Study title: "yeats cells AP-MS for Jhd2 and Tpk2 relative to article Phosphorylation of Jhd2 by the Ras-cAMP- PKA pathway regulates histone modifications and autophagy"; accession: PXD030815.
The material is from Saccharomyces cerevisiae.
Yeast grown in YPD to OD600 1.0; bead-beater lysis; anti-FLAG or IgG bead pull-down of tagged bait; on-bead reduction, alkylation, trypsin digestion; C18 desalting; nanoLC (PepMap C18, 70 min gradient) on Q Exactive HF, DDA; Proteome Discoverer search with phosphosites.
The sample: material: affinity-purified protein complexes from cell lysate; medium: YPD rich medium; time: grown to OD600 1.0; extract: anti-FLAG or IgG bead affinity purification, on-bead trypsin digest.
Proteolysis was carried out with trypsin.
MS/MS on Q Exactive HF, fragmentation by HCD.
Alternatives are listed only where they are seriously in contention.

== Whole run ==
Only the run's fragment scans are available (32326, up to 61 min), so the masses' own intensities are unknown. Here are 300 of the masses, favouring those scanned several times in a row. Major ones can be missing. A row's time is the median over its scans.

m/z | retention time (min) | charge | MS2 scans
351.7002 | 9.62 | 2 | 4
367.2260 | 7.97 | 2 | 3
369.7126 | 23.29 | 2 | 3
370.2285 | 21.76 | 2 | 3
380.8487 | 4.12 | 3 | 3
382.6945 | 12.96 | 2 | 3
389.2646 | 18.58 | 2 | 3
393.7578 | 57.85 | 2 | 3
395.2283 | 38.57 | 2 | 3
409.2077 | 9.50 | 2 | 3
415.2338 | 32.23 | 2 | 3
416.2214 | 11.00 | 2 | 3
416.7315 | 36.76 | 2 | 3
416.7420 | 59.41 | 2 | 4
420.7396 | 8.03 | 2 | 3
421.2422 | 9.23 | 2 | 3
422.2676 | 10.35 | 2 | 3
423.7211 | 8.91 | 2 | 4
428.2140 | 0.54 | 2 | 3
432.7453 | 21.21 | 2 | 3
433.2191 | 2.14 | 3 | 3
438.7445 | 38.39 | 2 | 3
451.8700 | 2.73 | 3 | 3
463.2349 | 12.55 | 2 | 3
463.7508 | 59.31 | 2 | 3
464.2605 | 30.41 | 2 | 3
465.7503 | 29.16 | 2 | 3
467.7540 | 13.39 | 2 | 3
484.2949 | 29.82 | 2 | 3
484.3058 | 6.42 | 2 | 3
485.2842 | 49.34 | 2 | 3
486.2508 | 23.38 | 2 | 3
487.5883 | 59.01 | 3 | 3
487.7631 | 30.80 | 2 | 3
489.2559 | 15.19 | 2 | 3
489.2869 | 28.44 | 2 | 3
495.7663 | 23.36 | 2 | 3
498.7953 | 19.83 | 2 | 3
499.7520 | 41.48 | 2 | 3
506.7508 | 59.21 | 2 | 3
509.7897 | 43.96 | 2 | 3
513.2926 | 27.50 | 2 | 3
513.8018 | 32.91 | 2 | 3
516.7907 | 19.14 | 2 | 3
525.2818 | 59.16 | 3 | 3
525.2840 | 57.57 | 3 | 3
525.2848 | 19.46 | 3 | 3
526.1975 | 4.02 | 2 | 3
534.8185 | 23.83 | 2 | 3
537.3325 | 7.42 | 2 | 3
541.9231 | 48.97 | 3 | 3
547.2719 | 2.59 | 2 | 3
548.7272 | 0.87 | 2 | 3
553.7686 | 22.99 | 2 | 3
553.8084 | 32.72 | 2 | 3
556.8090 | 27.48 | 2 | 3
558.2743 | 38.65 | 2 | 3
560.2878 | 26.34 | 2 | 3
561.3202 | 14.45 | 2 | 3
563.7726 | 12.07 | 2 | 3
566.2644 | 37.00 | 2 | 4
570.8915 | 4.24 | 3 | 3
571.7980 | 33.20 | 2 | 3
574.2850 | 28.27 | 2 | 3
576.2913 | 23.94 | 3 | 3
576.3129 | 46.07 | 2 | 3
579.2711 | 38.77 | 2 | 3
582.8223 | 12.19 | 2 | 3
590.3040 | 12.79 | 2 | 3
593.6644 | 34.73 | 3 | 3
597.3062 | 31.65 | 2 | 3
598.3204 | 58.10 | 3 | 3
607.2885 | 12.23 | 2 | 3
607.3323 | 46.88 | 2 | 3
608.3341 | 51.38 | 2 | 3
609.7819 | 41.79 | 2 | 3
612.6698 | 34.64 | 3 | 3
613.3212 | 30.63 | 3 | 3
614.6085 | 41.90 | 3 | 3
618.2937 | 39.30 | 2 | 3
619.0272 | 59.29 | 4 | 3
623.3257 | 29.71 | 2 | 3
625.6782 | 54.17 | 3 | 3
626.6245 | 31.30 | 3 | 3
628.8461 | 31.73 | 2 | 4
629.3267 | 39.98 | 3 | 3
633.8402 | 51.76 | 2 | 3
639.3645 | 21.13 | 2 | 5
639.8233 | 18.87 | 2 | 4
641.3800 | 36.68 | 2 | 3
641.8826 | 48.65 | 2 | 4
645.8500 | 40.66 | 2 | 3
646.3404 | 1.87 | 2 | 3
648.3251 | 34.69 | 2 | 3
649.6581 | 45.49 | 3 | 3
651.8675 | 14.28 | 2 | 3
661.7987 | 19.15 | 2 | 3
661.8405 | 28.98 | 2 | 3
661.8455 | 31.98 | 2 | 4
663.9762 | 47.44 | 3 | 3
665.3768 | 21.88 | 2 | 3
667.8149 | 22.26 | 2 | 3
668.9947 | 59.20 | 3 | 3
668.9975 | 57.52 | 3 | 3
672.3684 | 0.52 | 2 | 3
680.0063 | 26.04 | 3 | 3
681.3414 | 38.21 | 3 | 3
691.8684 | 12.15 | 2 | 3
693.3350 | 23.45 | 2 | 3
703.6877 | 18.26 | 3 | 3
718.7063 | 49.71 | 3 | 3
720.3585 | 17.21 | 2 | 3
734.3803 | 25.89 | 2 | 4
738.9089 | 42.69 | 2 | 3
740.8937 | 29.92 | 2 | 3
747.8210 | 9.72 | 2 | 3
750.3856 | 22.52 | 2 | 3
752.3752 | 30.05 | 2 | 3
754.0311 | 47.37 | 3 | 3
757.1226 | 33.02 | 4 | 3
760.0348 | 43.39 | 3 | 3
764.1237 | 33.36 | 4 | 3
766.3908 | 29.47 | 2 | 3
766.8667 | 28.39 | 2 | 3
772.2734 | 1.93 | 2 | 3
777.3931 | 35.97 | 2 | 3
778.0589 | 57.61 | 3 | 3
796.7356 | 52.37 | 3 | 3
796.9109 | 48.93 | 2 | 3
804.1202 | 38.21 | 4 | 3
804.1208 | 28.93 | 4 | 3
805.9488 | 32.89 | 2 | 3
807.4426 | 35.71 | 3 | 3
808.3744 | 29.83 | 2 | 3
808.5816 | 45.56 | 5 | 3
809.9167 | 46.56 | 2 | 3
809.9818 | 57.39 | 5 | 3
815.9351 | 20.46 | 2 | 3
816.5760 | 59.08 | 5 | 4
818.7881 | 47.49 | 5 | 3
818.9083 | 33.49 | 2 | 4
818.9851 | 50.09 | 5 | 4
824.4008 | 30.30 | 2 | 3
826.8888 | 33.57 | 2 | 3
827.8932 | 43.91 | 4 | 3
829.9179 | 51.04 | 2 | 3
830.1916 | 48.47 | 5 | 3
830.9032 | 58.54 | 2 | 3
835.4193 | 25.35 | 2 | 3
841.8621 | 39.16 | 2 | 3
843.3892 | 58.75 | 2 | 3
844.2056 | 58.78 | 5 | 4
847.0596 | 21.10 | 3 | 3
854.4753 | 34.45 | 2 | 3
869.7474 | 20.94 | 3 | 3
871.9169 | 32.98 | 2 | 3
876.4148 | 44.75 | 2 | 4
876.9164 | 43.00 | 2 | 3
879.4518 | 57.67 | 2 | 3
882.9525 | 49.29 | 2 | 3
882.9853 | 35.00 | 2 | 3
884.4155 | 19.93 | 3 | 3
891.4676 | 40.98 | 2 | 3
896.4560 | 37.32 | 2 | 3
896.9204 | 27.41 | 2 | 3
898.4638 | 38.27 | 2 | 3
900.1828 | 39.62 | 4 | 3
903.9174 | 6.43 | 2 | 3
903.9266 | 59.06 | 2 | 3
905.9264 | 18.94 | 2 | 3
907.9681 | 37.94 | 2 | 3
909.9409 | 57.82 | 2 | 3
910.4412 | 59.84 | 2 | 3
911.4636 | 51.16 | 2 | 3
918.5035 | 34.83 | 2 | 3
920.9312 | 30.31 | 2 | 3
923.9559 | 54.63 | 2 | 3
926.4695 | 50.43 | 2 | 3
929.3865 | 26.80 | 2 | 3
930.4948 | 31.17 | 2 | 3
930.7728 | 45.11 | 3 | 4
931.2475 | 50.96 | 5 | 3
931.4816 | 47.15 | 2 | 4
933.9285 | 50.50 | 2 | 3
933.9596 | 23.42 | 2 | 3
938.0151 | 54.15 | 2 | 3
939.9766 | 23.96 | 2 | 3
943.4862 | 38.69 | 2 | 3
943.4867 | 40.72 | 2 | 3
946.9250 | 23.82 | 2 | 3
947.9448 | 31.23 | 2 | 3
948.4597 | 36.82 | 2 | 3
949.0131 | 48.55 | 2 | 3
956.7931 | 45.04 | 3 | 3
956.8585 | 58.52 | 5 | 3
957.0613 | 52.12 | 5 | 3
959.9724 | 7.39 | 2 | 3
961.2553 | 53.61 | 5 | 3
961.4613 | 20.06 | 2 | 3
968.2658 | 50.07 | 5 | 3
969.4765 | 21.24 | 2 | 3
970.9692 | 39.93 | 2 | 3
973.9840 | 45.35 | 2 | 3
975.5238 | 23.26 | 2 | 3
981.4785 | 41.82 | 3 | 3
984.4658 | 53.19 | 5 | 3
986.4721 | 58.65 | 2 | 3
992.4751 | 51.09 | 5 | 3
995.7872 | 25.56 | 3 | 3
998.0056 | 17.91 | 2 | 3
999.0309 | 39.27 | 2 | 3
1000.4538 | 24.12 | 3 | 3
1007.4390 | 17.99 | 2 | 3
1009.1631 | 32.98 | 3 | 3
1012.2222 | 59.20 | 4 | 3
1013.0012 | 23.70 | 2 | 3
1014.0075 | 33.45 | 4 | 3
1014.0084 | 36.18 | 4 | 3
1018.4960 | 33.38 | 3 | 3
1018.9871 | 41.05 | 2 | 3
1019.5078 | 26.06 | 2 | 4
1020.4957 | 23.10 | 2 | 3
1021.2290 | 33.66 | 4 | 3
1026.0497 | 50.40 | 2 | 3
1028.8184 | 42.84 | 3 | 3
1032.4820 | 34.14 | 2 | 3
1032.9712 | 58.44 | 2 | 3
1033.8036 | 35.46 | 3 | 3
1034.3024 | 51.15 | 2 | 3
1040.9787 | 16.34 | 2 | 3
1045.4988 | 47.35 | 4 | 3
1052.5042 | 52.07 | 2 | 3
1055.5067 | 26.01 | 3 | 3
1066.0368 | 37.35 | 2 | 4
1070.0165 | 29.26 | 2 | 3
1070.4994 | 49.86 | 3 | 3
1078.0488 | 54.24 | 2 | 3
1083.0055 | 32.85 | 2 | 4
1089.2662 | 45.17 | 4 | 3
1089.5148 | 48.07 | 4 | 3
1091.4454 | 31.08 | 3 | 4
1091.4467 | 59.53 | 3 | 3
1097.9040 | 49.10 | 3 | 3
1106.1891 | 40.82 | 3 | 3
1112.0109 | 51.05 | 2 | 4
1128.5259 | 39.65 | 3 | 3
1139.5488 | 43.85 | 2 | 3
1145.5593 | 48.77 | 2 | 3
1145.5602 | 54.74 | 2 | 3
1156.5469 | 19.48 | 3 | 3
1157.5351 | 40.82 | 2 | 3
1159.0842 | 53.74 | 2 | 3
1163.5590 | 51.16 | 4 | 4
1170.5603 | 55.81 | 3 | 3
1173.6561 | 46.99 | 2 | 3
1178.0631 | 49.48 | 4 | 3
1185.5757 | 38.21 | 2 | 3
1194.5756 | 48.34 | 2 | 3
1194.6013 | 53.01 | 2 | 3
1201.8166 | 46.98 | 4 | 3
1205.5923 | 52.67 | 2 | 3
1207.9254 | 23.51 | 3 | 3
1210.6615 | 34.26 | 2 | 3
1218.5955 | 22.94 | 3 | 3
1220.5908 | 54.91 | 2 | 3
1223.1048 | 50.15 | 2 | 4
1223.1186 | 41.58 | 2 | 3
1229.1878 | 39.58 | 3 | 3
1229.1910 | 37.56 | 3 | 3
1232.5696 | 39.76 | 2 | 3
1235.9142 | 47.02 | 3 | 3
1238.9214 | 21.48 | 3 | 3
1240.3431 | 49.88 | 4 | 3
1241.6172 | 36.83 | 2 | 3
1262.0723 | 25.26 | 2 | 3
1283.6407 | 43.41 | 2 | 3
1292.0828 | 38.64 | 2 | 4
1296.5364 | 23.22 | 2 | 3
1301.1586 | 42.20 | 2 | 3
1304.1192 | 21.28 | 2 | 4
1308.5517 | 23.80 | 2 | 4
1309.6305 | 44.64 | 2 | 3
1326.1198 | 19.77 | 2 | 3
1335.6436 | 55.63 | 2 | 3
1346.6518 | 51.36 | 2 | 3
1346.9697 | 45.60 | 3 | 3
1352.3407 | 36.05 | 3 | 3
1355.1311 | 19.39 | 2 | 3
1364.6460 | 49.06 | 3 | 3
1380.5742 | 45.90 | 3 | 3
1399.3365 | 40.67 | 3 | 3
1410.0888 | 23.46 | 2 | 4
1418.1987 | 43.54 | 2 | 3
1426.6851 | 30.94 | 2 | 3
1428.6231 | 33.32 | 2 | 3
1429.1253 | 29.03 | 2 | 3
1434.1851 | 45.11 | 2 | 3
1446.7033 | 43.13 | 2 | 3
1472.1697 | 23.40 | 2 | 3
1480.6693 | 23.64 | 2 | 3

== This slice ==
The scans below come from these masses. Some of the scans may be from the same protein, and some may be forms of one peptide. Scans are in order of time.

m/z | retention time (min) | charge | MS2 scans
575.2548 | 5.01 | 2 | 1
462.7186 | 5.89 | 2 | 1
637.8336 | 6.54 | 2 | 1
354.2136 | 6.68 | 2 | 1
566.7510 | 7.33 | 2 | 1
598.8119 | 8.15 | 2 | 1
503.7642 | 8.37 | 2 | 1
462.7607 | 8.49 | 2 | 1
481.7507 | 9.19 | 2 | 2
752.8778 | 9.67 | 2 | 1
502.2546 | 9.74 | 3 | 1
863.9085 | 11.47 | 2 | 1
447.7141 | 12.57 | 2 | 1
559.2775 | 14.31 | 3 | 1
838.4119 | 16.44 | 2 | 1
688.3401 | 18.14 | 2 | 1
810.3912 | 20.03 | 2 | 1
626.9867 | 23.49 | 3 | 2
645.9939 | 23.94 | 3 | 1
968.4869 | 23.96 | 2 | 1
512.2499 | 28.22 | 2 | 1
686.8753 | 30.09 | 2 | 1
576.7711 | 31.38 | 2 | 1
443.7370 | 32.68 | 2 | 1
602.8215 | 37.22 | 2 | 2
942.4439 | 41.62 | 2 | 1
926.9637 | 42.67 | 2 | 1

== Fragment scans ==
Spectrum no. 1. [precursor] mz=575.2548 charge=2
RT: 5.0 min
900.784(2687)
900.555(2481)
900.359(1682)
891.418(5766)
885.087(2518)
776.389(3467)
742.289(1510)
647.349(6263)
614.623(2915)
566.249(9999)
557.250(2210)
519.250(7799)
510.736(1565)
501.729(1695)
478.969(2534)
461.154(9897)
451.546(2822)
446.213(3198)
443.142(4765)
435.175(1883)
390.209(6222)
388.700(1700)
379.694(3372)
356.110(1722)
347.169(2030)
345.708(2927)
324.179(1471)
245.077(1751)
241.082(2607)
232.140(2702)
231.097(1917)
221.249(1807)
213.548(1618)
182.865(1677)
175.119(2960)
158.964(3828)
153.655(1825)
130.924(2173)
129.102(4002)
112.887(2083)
What it could be:
1) EEDEKESQR: 0.99
Protein: Heat shock protein SSA2 (SSA2, P10592) (or a close relative)
Peak annotations: {"y1": 175.119, "a2": 231.097, "b2-H2O": 241.082, "internal ED": 245.077, "y5²⁺": 324.179, "b3-H2O": 356.110, "y6-H2O²⁺": 379.694, "y6²⁺": 388.700, "y3": 390.209, "y7²⁺": 446.213, "y8-H2O²⁺": 501.729, "y8²⁺": 510.736, "y4": 519.250, "parent-H2O²⁺": 566.249, "y5": 647.349, "b6-H2O": 742.289, "y6": 776.389, "y7": 891.418}

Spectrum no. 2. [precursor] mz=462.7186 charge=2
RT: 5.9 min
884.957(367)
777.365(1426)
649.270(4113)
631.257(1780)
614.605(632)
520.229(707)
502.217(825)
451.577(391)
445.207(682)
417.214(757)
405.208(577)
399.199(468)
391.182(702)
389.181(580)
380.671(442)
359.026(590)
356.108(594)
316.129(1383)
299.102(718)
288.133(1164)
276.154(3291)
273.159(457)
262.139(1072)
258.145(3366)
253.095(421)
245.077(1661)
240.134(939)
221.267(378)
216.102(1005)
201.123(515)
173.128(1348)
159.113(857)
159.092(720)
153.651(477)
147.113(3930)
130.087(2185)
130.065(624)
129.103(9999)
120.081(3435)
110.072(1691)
What it could be:
1) FKEEDEK: 0.99
Protein: Heat shock protein SSA2 (SSA2, P10592) (or a close relative)
Peak annotations: {"immonium F": 120.081, "y1-H2O": 129.103, "y1-NH3": 130.087, "y1": 147.113, "internal ED": 245.077, "y2-H2O": 258.145, "y2": 276.154, "y5-H2O²⁺": 316.129, "y6-NH3²⁺": 380.671, "y6²⁺": 389.181, "y3": 391.182, "b3": 405.208, "y4-H2O": 502.217, "y4": 520.229, "y5-H2O": 631.257, "b5": 649.270, "y6": 777.365}

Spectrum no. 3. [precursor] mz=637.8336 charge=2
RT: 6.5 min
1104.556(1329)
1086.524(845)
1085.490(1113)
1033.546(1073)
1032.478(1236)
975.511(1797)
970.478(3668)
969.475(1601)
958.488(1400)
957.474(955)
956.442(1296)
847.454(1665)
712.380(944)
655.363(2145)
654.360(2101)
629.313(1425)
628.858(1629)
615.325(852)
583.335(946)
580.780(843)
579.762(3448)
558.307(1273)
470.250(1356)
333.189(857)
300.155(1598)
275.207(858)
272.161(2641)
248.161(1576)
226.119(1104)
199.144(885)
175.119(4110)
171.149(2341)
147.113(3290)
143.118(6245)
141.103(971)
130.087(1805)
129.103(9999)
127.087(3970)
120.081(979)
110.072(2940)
What it could be:
1) (+57.02)-LEQADKDAVTK: 0.80
2) LE(+57.02)QADKDAVTK: 0.05
Same sequence; the site is what is uncertain.
Protein: Heat shock protein SSA2 (SSA2, P10592)
Peak annotations (best match): {"y1-H2O": 129.103, "y1-NH3": 130.087, "a1": 143.118, "y1": 147.113, "y2": 248.161, "a2": 272.161, "b2": 300.155, "y8": 847.454, "y9-NH3": 958.488, "y9": 975.511, "y10": 1104.556}

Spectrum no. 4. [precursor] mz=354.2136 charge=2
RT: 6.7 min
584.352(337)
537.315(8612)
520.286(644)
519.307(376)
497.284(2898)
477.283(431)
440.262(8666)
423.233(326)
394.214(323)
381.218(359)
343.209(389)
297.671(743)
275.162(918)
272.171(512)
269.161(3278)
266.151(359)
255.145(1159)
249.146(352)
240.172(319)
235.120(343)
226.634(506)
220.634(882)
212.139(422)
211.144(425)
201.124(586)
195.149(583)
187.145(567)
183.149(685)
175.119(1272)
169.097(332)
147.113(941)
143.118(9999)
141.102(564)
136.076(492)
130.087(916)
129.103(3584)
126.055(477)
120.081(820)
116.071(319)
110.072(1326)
What it could be:
1) GIPPAPR: 0.99
Protein: Heat shock protein SSA2 (SSA2, P10592) (or a close relative)
Peak annotations: {"internal PA-CO": 141.102, "a2": 143.118, "internal PA": 169.097, "y1": 175.119, "internal IP-CO": 183.149, "internal IP": 211.144, "y4²⁺": 220.634, "a3": 240.172, "y2-NH3": 255.145, "internal PPA": 266.151, "y5²⁺": 269.161, "y2": 272.171, "y3": 343.209, "y4-NH3": 423.233, "y4": 440.262, "y5-NH3": 520.286, "y5": 537.315}

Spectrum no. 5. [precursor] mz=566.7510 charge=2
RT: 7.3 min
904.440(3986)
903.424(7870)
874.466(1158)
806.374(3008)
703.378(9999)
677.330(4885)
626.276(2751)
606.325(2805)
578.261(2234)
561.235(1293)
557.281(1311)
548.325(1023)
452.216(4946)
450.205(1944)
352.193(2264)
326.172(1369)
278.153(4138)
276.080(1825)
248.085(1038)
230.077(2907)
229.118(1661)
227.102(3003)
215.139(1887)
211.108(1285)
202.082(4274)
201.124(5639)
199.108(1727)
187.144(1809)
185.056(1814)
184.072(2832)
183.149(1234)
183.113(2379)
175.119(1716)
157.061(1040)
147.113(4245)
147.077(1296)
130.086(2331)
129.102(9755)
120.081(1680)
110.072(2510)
What it could be:
1) NDPEVQGDMK: 0.99
Protein: Heat shock protein SSA2 (SSA2, P10592)
Peak annotations: {"y1-H2O": 129.102, "y1-NH3": 130.086, "y1": 147.113, "a2": 202.082, "b2": 230.077, "y2": 278.153, "internal PEV": 326.172, "y4": 450.205, "y8²⁺": 452.216, "y5-NH3": 561.235, "y5": 578.261, "internal PEVQGD": 626.276, "y6": 677.330, "y7": 806.374, "y8": 903.424}

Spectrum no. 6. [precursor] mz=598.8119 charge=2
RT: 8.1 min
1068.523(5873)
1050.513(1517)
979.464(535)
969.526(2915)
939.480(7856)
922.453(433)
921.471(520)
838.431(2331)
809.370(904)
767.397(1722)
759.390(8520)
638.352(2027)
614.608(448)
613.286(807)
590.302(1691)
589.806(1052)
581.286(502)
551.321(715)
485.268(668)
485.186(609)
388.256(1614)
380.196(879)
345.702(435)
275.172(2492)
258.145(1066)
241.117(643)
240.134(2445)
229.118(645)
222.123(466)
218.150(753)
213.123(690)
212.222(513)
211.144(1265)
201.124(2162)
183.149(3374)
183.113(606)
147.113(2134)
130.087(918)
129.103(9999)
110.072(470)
What it could be:
1) KETAESYLGAK: 0.99
Protein: Heat shock protein SSA2 (SSA2, P10592) (or a close relative)
Peak annotations: {"y1-H2O": 129.103, "y1-NH3": 130.087, "y1": 147.113, "y2-NH3": 201.124, "y2": 218.150, "b2-H2O": 240.134, "b2-NH3": 241.117, "b2": 258.145, "y3": 275.172, "y4": 388.256, "y5": 551.321, "parent-H2O²⁺": 589.806, "parent-NH3²⁺": 590.302, "y6": 638.352, "y7": 767.397, "b7": 809.370, "y8": 838.431, "y9-H2O": 921.471, "b8": 922.453, "y9": 939.480, "b10": 1050.513, "y10": 1068.523}

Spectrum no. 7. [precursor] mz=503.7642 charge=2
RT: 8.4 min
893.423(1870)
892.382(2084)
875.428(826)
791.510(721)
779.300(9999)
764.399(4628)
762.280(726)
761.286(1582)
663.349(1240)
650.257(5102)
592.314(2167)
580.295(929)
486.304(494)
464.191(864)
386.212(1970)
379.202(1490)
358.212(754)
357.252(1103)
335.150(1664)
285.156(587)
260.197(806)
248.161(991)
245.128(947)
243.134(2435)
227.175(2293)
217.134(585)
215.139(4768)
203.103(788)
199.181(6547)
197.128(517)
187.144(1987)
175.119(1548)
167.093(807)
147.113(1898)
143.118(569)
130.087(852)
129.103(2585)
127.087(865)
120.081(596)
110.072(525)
What it could be:
1) IETAGGVMTK: 0.99
Protein: Heat shock protein SSA2 (SSA2, P10592) (or a close relative)
Peak annotations: {"y1-H2O": 129.103, "y1-NH3": 130.087, "y1": 147.113, "a2": 215.139, "b2": 243.134, "y2": 248.161, "internal AGGV": 285.156, "y3": 379.202, "y6": 592.314, "y7": 663.349, "y8": 764.399, "y9-H2O": 875.428}

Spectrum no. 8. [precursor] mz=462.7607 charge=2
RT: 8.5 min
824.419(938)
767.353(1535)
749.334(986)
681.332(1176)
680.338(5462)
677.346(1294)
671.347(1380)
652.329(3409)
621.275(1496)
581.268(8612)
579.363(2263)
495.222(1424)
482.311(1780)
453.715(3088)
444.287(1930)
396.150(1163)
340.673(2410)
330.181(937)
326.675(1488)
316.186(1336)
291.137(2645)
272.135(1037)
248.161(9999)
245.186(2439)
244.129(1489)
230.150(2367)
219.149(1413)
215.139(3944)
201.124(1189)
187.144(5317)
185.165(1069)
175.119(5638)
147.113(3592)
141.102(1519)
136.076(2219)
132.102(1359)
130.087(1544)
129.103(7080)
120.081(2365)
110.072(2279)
What it could be: no confident match

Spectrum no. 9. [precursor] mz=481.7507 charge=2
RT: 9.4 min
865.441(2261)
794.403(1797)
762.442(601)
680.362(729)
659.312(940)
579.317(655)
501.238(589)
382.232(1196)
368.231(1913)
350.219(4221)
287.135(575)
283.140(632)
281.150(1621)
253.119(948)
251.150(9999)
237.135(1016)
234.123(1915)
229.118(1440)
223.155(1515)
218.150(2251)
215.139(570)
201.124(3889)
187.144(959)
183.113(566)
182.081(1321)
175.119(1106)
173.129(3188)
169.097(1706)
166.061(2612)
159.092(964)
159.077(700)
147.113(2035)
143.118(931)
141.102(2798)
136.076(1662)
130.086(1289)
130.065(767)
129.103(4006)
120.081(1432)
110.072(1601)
What it could be:
1) PANTVFDAK: 0.99
Protein: Heat shock protein SSA2 (SSA2, P10592)
Peak annotations: {"immonium F": 120.081, "y1-H2O": 129.103, "y1-NH3": 130.086, "a2": 141.102, "y1": 147.113, "b2": 169.097, "y2-NH3": 201.124, "y2": 218.150, "b3": 283.140, "internal ANT": 287.135, "y5": 579.317, "y6": 680.362, "y7": 794.403, "y8": 865.441}

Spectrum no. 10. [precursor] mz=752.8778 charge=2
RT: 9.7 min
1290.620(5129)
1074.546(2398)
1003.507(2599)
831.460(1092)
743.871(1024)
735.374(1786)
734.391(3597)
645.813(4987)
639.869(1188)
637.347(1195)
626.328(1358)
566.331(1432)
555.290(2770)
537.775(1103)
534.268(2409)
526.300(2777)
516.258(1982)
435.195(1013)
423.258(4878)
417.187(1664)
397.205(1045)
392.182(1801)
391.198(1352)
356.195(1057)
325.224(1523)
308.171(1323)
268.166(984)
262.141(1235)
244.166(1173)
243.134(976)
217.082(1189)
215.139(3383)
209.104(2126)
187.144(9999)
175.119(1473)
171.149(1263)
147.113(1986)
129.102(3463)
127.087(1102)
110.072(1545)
What it could be:
1) TISEAGDKLEQADK: 0.90
Protein: Heat shock protein SSA2 (SSA2, P10592) (or a close relative)
Peak annotations: {"y1-H2O": 129.102, "y1": 147.113, "a2": 187.144, "b2": 215.139, "internal SE": 217.082, "internal LE": 243.134, "y2": 262.141, "y10²⁺": 537.775, "y12²⁺": 645.813, "parent-H2O²⁺": 743.871, "y7": 831.460, "y9": 1003.507, "y10": 1074.546, "y12": 1290.620}

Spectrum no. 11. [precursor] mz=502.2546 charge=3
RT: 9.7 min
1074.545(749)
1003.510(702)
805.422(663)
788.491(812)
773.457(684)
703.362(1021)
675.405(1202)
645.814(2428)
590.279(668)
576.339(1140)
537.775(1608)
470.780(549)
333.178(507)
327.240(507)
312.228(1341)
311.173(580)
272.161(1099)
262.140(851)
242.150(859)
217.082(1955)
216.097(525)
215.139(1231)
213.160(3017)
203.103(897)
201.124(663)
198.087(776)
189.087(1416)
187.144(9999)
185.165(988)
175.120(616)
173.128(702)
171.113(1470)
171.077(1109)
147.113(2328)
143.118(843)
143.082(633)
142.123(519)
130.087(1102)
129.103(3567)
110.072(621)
Same neutral mass as scan 10, in a different charge state and at about the same time. Recurring here: scan 10's b2, y1, y2, y9, y10, y10²⁺ and y12²⁺.
What it could be:
1) TISEAGDKLEQADK: 0.99
Protein: Heat shock protein SSA2 (SSA2, P10592) (or a close relative)
Peak annotations: {"y1-H2O": 129.103, "y1-NH3": 130.087, "y1": 147.113, "internal IS-CO": 173.128, "a2": 187.144, "internal SE-CO": 189.087, "internal IS": 201.124, "b2": 215.139, "internal SE": 217.082, "y2": 262.140, "y3": 333.178, "y10²⁺": 537.775, "y5": 590.279, "y12²⁺": 645.814, "y6": 703.362, "y9": 1003.510, "y10": 1074.545}

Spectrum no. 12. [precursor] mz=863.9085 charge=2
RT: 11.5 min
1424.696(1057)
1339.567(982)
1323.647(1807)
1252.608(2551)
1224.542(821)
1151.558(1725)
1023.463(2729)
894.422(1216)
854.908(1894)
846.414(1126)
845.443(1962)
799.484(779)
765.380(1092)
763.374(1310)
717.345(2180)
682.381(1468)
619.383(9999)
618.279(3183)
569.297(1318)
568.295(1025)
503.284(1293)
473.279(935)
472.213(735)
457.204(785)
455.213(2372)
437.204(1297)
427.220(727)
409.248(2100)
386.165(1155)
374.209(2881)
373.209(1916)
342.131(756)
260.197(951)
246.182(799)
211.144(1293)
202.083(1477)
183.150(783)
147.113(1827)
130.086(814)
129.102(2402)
What it could be:
1) SNTTATKEEFDDQLK: 0.99
Protein: Heat shock protein SSA2 (SSA2, P10592)
Peak annotations: {"y1-H2O": 129.102, "y1-NH3": 130.086, "y1": 147.113, "b2": 202.083, "y2": 260.197, "b4-H2O": 386.165, "b5-H2O": 457.204, "y4": 503.284, "y13²⁺": 763.374, "y6": 765.380, "parent-H2O²⁺": 854.908, "y7": 894.422, "y8": 1023.463, "y9": 1151.558, "b11": 1224.542, "y10": 1252.608, "y11": 1323.647, "b12": 1339.567, "y12": 1424.696}

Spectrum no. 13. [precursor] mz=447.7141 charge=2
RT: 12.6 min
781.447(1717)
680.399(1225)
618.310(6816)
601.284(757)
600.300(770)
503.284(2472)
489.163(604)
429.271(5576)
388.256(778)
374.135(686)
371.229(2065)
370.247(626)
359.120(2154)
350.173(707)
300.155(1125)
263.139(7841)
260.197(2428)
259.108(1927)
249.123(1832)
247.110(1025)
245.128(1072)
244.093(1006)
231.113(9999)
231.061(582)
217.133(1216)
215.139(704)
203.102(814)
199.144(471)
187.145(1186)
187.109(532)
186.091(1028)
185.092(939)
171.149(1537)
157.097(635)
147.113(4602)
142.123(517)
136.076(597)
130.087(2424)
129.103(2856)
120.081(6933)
Relative to scan 12, this peptide measures about 832.39 Da lighter. Shared peaks include that scan's y1, y2 and y4.
What it could be:
1) EFDDQLK: 0.99
Protein: Heat shock protein SSA2 (SSA2, P10592)
Peak annotations: {"immonium F": 120.081, "y1-H2O": 129.103, "y1-NH3": 130.087, "y1": 147.113, "internal DD": 231.061, "internal DQ": 244.093, "a2": 249.123, "b2-H2O": 259.108, "y2": 260.197, "internal DDQ": 359.120, "y3-H2O": 370.247, "y3-NH3": 371.229, "b3-H2O": 374.135, "y3": 388.256, "b4-H2O": 489.163, "y4": 503.284, "y5-H2O": 600.300, "y5-NH3": 601.284, "y5": 618.310}

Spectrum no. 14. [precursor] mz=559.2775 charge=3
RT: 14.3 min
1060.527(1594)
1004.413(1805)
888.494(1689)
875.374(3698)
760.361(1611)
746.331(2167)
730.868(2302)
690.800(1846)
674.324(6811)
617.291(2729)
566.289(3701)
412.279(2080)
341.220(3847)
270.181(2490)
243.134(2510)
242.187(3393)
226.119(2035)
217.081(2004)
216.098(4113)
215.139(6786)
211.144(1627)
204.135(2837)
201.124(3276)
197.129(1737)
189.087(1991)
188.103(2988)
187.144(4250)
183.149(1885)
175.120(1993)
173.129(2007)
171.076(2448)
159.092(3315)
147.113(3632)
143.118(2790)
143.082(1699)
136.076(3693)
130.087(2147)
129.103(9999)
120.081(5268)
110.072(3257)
What it could be:
1) NTISEAGDKLE(+57.02)QADK: 0.15
2) NTISEAGDKLEQAD(+57.02)K: 0.10
3) NTISEAGDK(+57.02)LEQADK: 0.05
Same sequence; the site is what is uncertain.
Protein: Heat shock protein SSA2 (SSA2, P10592) (or a close relative), if the peptide is right
Peak annotations (best match): {"y1-H2O": 129.103, "y1-NH3": 130.087, "y1": 147.113, "a2": 188.103, "b2": 216.098, "y10²⁺": 566.289, "y12²⁺": 674.324, "y13²⁺": 730.868, "y9": 1060.527}

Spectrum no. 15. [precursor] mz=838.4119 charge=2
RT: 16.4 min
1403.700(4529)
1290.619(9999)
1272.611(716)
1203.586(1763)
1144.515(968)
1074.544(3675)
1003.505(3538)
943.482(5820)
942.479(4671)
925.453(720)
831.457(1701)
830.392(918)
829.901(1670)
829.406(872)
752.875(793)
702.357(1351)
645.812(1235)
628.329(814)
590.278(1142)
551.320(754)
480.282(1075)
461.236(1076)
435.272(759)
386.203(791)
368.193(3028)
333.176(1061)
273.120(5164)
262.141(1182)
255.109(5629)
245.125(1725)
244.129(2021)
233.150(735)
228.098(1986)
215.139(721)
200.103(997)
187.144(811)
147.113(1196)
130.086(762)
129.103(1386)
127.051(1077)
Relative to scan 11, this peptide measures about 171.07 Da heavier. Recurring here: scan 11's y1, y2, y3, y5, y9, y10 and y12²⁺. Moved by the same mass: scan 11's b2 to 386.203 (b3 here).
What it could be:
1) (+57.02)-NTISEAGDKLEQADK: 0.85
Protein: Heat shock protein SSA2 (SSA2, P10592) (or a close relative)
Peak annotations: {"y1-H2O": 129.103, "y1-NH3": 130.086, "y1": 147.113, "internal TI-CO": 187.144, "internal QA": 200.103, "internal TI": 215.139, "y2-H2O": 244.129, "a2": 245.125, "b2-H2O": 255.109, "y2": 262.141, "b2": 273.120, "y3": 333.176, "b3-H2O": 368.193, "b3": 386.203, "y4": 461.236, "y5": 590.278, "y12²⁺": 645.812, "y13²⁺": 702.357, "y14²⁺": 752.875, "parent-H2O²⁺": 829.406, "parent-NH3²⁺": 829.901, "y7": 831.457, "y9": 1003.505, "y10": 1074.544, "y11": 1203.586, "y12-H2O": 1272.611, "y12": 1290.619, "y13": 1403.700}

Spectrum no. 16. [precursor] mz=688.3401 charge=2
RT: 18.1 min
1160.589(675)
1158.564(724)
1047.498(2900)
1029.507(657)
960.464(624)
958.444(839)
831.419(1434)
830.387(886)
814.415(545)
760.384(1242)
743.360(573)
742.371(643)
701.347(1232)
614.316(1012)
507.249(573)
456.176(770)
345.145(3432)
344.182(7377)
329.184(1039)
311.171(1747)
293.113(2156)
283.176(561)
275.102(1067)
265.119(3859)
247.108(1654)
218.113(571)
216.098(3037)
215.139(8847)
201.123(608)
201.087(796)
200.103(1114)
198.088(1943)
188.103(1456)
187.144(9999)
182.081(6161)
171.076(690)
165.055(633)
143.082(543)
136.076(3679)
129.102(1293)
What it could be:
1) NTISEAGDKLEQA: 0.99
Protein: Heat shock protein SSA2 (SSA2, P10592) (or a close relative)
Peak annotations: {"a2": 188.103, "b2-H2O": 198.088, "y2-H2O": 200.103, "y2-NH3": 201.087, "b2": 216.098, "y2": 218.113, "b3-H2O": 311.171, "b3": 329.184, "y7-H2O": 742.371, "y7-NH3": 743.360, "y7": 760.384, "y8": 831.419, "y9": 960.464, "b10": 1029.507, "y10": 1047.498, "b11": 1158.564, "y11": 1160.589}

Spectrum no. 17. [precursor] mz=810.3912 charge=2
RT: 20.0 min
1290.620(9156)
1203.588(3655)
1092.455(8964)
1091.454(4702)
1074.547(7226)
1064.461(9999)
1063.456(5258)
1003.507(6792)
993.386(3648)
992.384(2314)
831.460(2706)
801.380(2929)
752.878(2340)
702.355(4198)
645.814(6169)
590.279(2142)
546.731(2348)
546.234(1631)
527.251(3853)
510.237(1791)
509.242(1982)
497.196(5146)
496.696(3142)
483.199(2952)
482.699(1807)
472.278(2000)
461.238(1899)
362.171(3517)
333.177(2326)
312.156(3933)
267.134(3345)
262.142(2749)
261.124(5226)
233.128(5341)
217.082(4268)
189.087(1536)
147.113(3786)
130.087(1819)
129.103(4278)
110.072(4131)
Compared with scan 15, this peptide measures about 56.04 Da lighter. The peaks in common include that scan's y7, y9, y10, y11, y12, y12²⁺, y13²⁺ and y14²⁺. Moved by the same mass: that scan's b2 to 217.082.
What it could be:
1) N(+0.98)TISEAGDKLEQADK: 0.99
Protein: Heat shock protein SSA2 (SSA2, P10592) (or a close relative)
Peak annotations: {"y1-H2O": 129.103, "y1-NH3": 130.087, "y1": 147.113, "a2": 189.087, "b2": 217.082, "y2": 262.142, "b3-H2O": 312.156, "y3": 333.177, "y4": 461.238, "y5": 590.279, "y12²⁺": 645.814, "y13²⁺": 702.355, "y14²⁺": 752.878, "y7": 831.460, "y9": 1003.507, "y10": 1074.547, "y11": 1203.588, "y12": 1290.620}

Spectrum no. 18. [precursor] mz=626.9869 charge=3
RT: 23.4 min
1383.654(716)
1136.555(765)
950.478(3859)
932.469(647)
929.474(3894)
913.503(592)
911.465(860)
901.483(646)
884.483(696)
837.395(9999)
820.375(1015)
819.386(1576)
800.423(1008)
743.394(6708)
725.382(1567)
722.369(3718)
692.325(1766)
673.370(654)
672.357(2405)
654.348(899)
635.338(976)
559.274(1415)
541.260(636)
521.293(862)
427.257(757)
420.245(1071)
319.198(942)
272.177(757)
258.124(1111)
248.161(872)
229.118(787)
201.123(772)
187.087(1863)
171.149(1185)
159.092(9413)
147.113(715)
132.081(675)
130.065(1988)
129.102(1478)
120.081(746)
What it could be:
1) KAEETIAWLDSNTTATK: 0.99
Protein: Heat shock protein SSA2 (SSA2, P10592)
Peak annotations: {"y1-H2O": 129.102, "y1": 147.113, "immonium W": 159.092, "internal LD-CO": 201.123, "internal LD": 229.118, "y2": 248.161, "internal AW": 258.124, "y3": 319.198, "y4": 420.245, "y5": 521.293, "b5-H2O": 541.260, "b5": 559.274, "y6": 635.338, "b6-H2O": 654.348, "b6": 672.357, "y7": 722.369, "b7-H2O": 725.382, "b7": 743.394, "y8-H2O": 819.386, "y8-NH3": 820.375, "y8": 837.395, "a8": 901.483, "b8-H2O": 911.465, "b8": 929.474, "y9-H2O": 932.469, "y9": 950.478, "y10": 1136.555}

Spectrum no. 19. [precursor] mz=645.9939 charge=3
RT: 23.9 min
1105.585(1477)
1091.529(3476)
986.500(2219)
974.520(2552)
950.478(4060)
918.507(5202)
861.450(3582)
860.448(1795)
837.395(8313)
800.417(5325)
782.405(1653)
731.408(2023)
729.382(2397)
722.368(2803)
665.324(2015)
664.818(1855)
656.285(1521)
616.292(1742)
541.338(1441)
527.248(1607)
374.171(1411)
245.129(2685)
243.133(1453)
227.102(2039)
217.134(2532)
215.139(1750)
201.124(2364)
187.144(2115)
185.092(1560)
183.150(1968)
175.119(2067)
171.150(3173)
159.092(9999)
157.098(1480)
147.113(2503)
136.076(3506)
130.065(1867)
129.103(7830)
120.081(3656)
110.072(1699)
What it could be:
1) KAE(+57.02)ETIAWLDSNTTATK: 0.20
2) KAEE(+57.02)TIAWLDSNTTATK: 0.20
Same sequence; the site is what is uncertain.
Protein: Heat shock protein SSA2 (SSA2, P10592), if the peptide is right
Peak annotations (best match): {"y1-H2O": 129.103, "y1": 147.113, "immonium W": 159.092, "b3-NH3²⁺": 185.092, "b5": 616.292, "y7": 722.368, "b6": 729.382, "b7-H2O": 782.405, "b7": 800.417, "y8": 837.395, "y9": 950.478, "b8": 986.500}

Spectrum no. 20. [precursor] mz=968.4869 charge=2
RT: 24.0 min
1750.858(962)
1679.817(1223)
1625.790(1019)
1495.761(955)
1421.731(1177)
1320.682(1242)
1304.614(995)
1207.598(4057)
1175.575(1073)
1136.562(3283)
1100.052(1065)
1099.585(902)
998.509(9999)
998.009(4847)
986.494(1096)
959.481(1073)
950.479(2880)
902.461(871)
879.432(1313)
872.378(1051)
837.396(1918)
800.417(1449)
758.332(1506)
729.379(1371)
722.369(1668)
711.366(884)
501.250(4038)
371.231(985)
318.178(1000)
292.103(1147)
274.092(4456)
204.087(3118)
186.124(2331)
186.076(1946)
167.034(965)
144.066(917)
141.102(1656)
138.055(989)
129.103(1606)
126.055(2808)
What it could be:
1) (+57.02)-KAEETIAWLDSNTTATK: 0.45
2) K(+57.02)AEETIAWLDSNTTATK: 0.40
Same sequence; the site is what is uncertain.
Protein: Heat shock protein SSA2 (SSA2, P10592)
Peak annotations (best match): {"y1-H2O": 129.103, "b1": 186.124, "y13²⁺": 711.366, "y7": 722.369, "b6": 729.379, "b7": 800.417, "y8": 837.396, "y9": 950.479, "parent-H2O²⁺": 959.481, "b8": 986.494, "b9": 1099.585, "y10": 1136.562, "y11": 1207.598, "y12": 1320.682, "y13": 1421.731, "y15": 1679.817, "y16": 1750.858}

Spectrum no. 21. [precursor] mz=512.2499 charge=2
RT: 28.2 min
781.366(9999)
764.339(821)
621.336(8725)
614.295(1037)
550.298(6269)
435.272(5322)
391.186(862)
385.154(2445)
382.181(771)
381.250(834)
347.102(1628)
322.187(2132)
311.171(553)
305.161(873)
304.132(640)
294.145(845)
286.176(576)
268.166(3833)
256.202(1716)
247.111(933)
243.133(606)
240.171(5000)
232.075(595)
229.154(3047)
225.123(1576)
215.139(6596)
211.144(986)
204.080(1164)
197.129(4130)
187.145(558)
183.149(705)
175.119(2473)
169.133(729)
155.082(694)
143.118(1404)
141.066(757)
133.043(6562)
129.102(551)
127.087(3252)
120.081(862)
What it could be:
1) ELC(+57.02)ADLFR: 0.99
Protein: Heat shock protein SSA2 (SSA2, P10592) (or a close relative)
Peak annotations: {"immonium F": 120.081, "immonium C(cam)": 133.043, "y1": 175.119, "internal C(+57.02)A-CO": 204.080, "a2": 215.139, "b2-H2O": 225.123, "internal C(+57.02)A": 232.075, "b2": 243.133, "y2-NH3": 305.161, "y5²⁺": 311.171, "y2": 322.187, "internal C(+57.02)AD": 347.102, "y6-H2O²⁺": 382.181, "b3-H2O": 385.154, "y6²⁺": 391.186, "y3": 435.272, "y4": 550.298, "y5": 621.336, "y6-NH3": 764.339, "y6": 781.366}

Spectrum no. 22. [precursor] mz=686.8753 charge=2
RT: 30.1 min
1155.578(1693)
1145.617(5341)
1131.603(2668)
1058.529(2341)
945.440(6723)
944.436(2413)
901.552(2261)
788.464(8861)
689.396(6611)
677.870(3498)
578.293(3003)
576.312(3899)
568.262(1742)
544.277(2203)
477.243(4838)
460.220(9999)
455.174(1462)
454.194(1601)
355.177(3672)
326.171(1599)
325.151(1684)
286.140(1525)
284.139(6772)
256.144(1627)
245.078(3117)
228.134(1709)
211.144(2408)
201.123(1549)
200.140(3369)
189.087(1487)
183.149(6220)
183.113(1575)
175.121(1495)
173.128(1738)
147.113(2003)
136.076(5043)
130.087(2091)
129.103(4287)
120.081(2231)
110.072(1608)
What it could be:
1) QVDEIVLVGGSTR: 0.99
Protein: Heat shock protein SSA2 (SSA2, P10592) (or a close relative)
Peak annotations: {"y1": 175.121, "internal ST": 189.087, "a2": 200.140, "b2": 228.134, "internal DE": 245.078, "b3-H2O": 325.151, "b4-H2O": 454.194, "b4-NH3": 455.174, "y5-NH3": 460.220, "y5": 477.243, "b5-NH3": 568.262, "y6": 576.312, "parent-H2O²⁺": 677.870, "y7": 689.396, "y8": 788.464, "y9": 901.552, "y11": 1145.617}

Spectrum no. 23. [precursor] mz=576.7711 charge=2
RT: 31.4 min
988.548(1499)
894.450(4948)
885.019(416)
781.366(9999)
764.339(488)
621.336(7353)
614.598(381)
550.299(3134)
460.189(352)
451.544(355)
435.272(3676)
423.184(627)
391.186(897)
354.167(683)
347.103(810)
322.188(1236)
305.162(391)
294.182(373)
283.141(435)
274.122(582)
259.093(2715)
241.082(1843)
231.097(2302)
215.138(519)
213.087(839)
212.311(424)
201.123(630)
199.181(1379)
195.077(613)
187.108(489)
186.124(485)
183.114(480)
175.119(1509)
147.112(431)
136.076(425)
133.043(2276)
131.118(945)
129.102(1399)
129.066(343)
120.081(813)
Compared with scan 21, this peptide measures about 129.04 Da heavier. Recurring here: scan 21's y1, y2, y3, y4, y5, y6 and y6²⁺.
What it could be:
1) EELC(+57.02)ADLFR: 0.99
Protein: Heat shock protein SSA2 (SSA2, P10592) (or a close relative)
Peak annotations: {"immonium F": 120.081, "immonium C(cam)": 133.043, "y1": 175.119, "a2": 231.097, "b2-H2O": 241.082, "b2": 259.093, "internal LC(+57.02)": 274.122, "y2-NH3": 305.162, "y2": 322.188, "internal C(+57.02)AD": 347.103, "b3-H2O": 354.167, "y6²⁺": 391.186, "y3": 435.272, "internal LC(+57.02)AD": 460.189, "y4": 550.299, "y5": 621.336, "y6-NH3": 764.339, "y6": 781.366, "y7": 894.450}

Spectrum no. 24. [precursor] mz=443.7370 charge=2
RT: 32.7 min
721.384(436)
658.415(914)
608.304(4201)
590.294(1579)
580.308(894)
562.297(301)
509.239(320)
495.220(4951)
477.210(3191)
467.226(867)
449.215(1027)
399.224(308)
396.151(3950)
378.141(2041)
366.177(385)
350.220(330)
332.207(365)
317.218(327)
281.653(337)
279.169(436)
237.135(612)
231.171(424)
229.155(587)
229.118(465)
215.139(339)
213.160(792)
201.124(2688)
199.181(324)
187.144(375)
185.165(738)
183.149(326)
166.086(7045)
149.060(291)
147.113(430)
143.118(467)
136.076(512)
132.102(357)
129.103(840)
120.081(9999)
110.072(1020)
What it could be:
1) EEHVLIF: 0.90
Protein: Heat shock protein SSA2 (SSA2, P10592) (or a close relative)
Peak annotations: {"immonium H": 110.072, "immonium F": 120.081, "y1": 166.086, "internal VL-CO": 185.165, "internal VL": 213.160, "internal HV": 237.135, "y2": 279.169, "internal HVL": 350.220, "internal EHV": 366.177, "b3-H2O": 378.141, "b3": 396.151, "a4": 467.226, "b4-H2O": 477.210, "b4": 495.220, "a5": 580.308, "b5-H2O": 590.294, "b5": 608.304, "b6": 721.384}

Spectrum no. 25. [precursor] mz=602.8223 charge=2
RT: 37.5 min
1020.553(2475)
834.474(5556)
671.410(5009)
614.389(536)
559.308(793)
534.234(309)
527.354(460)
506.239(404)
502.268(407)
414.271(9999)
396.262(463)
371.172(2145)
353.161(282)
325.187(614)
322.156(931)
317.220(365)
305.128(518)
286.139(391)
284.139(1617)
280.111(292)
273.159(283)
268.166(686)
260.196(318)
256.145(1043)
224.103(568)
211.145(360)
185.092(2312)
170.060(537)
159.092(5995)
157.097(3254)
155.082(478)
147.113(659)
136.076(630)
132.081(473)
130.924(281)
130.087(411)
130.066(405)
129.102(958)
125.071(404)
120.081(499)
What it could be:
1) SPWYGSIPGLK: 0.99
Protein: Pyruvate dehydrogenase E1 component subunit beta, mitochondrial (PDB1, P32473)
Peak annotations: {"y1-H2O": 129.102, "y1-NH3": 130.087, "immonium Y": 136.076, "y1": 147.113, "internal PG": 155.082, "a2": 157.097, "immonium W": 159.092, "b2": 185.092, "internal IP": 211.145, "internal PW-CO": 256.145, "y2": 260.196, "internal IPG": 268.166, "internal PW": 284.139, "y3": 317.220, "b3-H2O": 353.161, "b3": 371.172, "y4-H2O": 396.262, "y4": 414.271, "y9-NH3²⁺": 502.268, "a4": 506.239, "y5": 527.354, "b4": 534.234, "y10²⁺": 559.308, "y6": 614.389, "y7": 671.410, "y8": 834.474, "y9": 1020.553}

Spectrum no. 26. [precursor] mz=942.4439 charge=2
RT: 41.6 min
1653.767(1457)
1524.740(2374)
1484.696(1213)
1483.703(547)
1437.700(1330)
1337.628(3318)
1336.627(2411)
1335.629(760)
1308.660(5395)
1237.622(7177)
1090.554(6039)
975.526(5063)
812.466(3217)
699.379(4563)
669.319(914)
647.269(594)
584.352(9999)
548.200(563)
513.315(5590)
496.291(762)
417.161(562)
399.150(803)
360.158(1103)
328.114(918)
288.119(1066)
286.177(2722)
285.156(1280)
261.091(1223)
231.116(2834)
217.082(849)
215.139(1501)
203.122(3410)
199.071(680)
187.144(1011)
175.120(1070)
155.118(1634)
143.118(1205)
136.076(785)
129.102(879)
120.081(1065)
What it could be:
1) VMESEAFDYLDAPIQR: 0.99
Protein: Pyruvate dehydrogenase E1 component subunit beta, mitochondrial (PDB1, P32473)
Peak annotations: {"immonium F": 120.081, "immonium Y": 136.076, "y1": 175.120, "internal ES-H2O": 199.071, "a2": 203.122, "internal ES": 217.082, "b2": 231.116, "internal ME": 261.091, "internal SEA": 288.119, "b3": 360.158, "internal ESEA": 417.161, "y4-NH3": 496.291, "y4": 513.315, "y5": 584.352, "b6": 647.269, "y6": 699.379, "y7": 812.466, "y8": 975.526, "y9": 1090.554, "y10": 1237.622, "y11": 1308.660, "y12": 1437.700, "y13": 1524.740, "y14": 1653.767}

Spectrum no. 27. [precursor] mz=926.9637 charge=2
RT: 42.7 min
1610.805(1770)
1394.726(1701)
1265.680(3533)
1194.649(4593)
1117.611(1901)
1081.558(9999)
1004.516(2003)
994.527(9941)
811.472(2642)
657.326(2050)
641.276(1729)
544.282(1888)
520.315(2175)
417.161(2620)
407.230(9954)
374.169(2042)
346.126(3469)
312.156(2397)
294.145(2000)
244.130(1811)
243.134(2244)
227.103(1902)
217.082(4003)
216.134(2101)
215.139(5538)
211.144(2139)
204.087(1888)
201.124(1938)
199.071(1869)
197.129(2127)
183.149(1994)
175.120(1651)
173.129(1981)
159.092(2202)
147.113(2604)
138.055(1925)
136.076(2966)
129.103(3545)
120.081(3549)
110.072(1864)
What it could be:
1) EISEEALSPEFTLPYK: 0.99
Protein: Pyruvate dehydrogenase E1 component subunit beta, mitochondrial (PDB1, P32473)
Peak annotations: {"immonium F": 120.081, "y1-H2O": 129.103, "immonium Y": 136.076, "y1": 147.113, "internal IS-CO": 173.129, "internal LP-CO": 183.149, "internal SE-H2O": 199.071, "internal IS": 201.124, "internal LP": 211.144, "a2": 215.139, "internal SE": 217.082, "internal PE": 227.103, "b2": 243.134, "b3-H2O": 312.156, "internal SEE": 346.126, "internal PEF": 374.169, "y3": 407.230, "internal SEEA": 417.161, "y4": 520.315, "b6-H2O": 641.276, "y8": 994.527, "y9": 1081.558, "y10": 1194.649, "y11": 1265.680, "y12": 1394.726, "y14": 1610.805}

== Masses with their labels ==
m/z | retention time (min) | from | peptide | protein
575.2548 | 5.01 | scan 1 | EEDEKESQR | SSA2 (or a close relative)
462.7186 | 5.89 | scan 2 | FKEEDEK | SSA2 (or a close relative)
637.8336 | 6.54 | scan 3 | (+57.02)-LEQADKDAVTK (site uncertain) | SSA2
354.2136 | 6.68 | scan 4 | GIPPAPR | SSA2 (or a close relative)
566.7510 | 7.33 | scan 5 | NDPEVQGDMK | SSA2
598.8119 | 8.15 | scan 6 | KETAESYLGAK | SSA2 (or a close relative)
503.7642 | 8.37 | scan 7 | IETAGGVMTK | SSA2 (or a close relative)
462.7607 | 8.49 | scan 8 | no label | -
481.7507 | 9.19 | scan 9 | PANTVFDAK | SSA2
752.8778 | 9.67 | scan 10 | TISEAGDKLEQADK | SSA2 (or a close relative)
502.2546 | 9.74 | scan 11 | TISEAGDKLEQADK | SSA2 (or a close relative)
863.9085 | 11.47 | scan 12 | SNTTATKEEFDDQLK | SSA2
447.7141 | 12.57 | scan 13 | EFDDQLK | SSA2
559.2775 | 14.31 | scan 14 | NTISEAGDKLE(+57.02)QADK (only a guess) | SSA2 (or a close relative), if the peptide is right
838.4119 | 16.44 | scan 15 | (+57.02)-NTISEAGDKLEQADK | SSA2 (or a close relative)
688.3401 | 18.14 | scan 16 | NTISEAGDKLEQA | SSA2 (or a close relative)
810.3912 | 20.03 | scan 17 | N(+0.98)TISEAGDKLEQADK | SSA2 (or a close relative)
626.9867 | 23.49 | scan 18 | KAEETIAWLDSNTTATK | SSA2
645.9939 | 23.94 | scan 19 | KAE(+57.02)ETIAWLDSNTTATK (only a guess) | SSA2, if the peptide is right
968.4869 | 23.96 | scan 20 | (+57.02)-KAEETIAWLDSNTTATK (site uncertain) | SSA2
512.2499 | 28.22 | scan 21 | ELC(+57.02)ADLFR | SSA2 (or a close relative)
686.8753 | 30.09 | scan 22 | QVDEIVLVGGSTR | SSA2 (or a close relative)
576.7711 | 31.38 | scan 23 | EELC(+57.02)ADLFR | SSA2 (or a close relative)
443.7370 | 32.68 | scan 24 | EEHVLIF | SSA2 (or a close relative)
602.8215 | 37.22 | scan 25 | SPWYGSIPGLK | PDB1
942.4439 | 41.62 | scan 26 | VMESEAFDYLDAPIQR | PDB1
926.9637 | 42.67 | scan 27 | EISEEALSPEFTLPYK | PDB1

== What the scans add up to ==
- Scans 1, 2, 3, 4, 5, 6, 7, 9, 10, 11, 12, 13, 15, 16, 17, 18, 20, 21, 22, 23 and 24: 18 peptides of Heat shock protein SSA2 (SSA2, P10592). These scans cover residues 61-69, 77-86, 126-136, 189-195, 300-308, 327-339, 400-409, 460-466, 522-532 and 548-592 of its 639 residues. 12 of the peptides could also come from a close relative. Scans 14 and 19 may belong here too.
- Scans 25, 26 and 27: 3 peptides of Pyruvate dehydrogenase E1 component subunit beta, mitochondrial (PDB1, P32473). These scans cover residues 169-179, 217-232 and 315-330 of its 366 residues.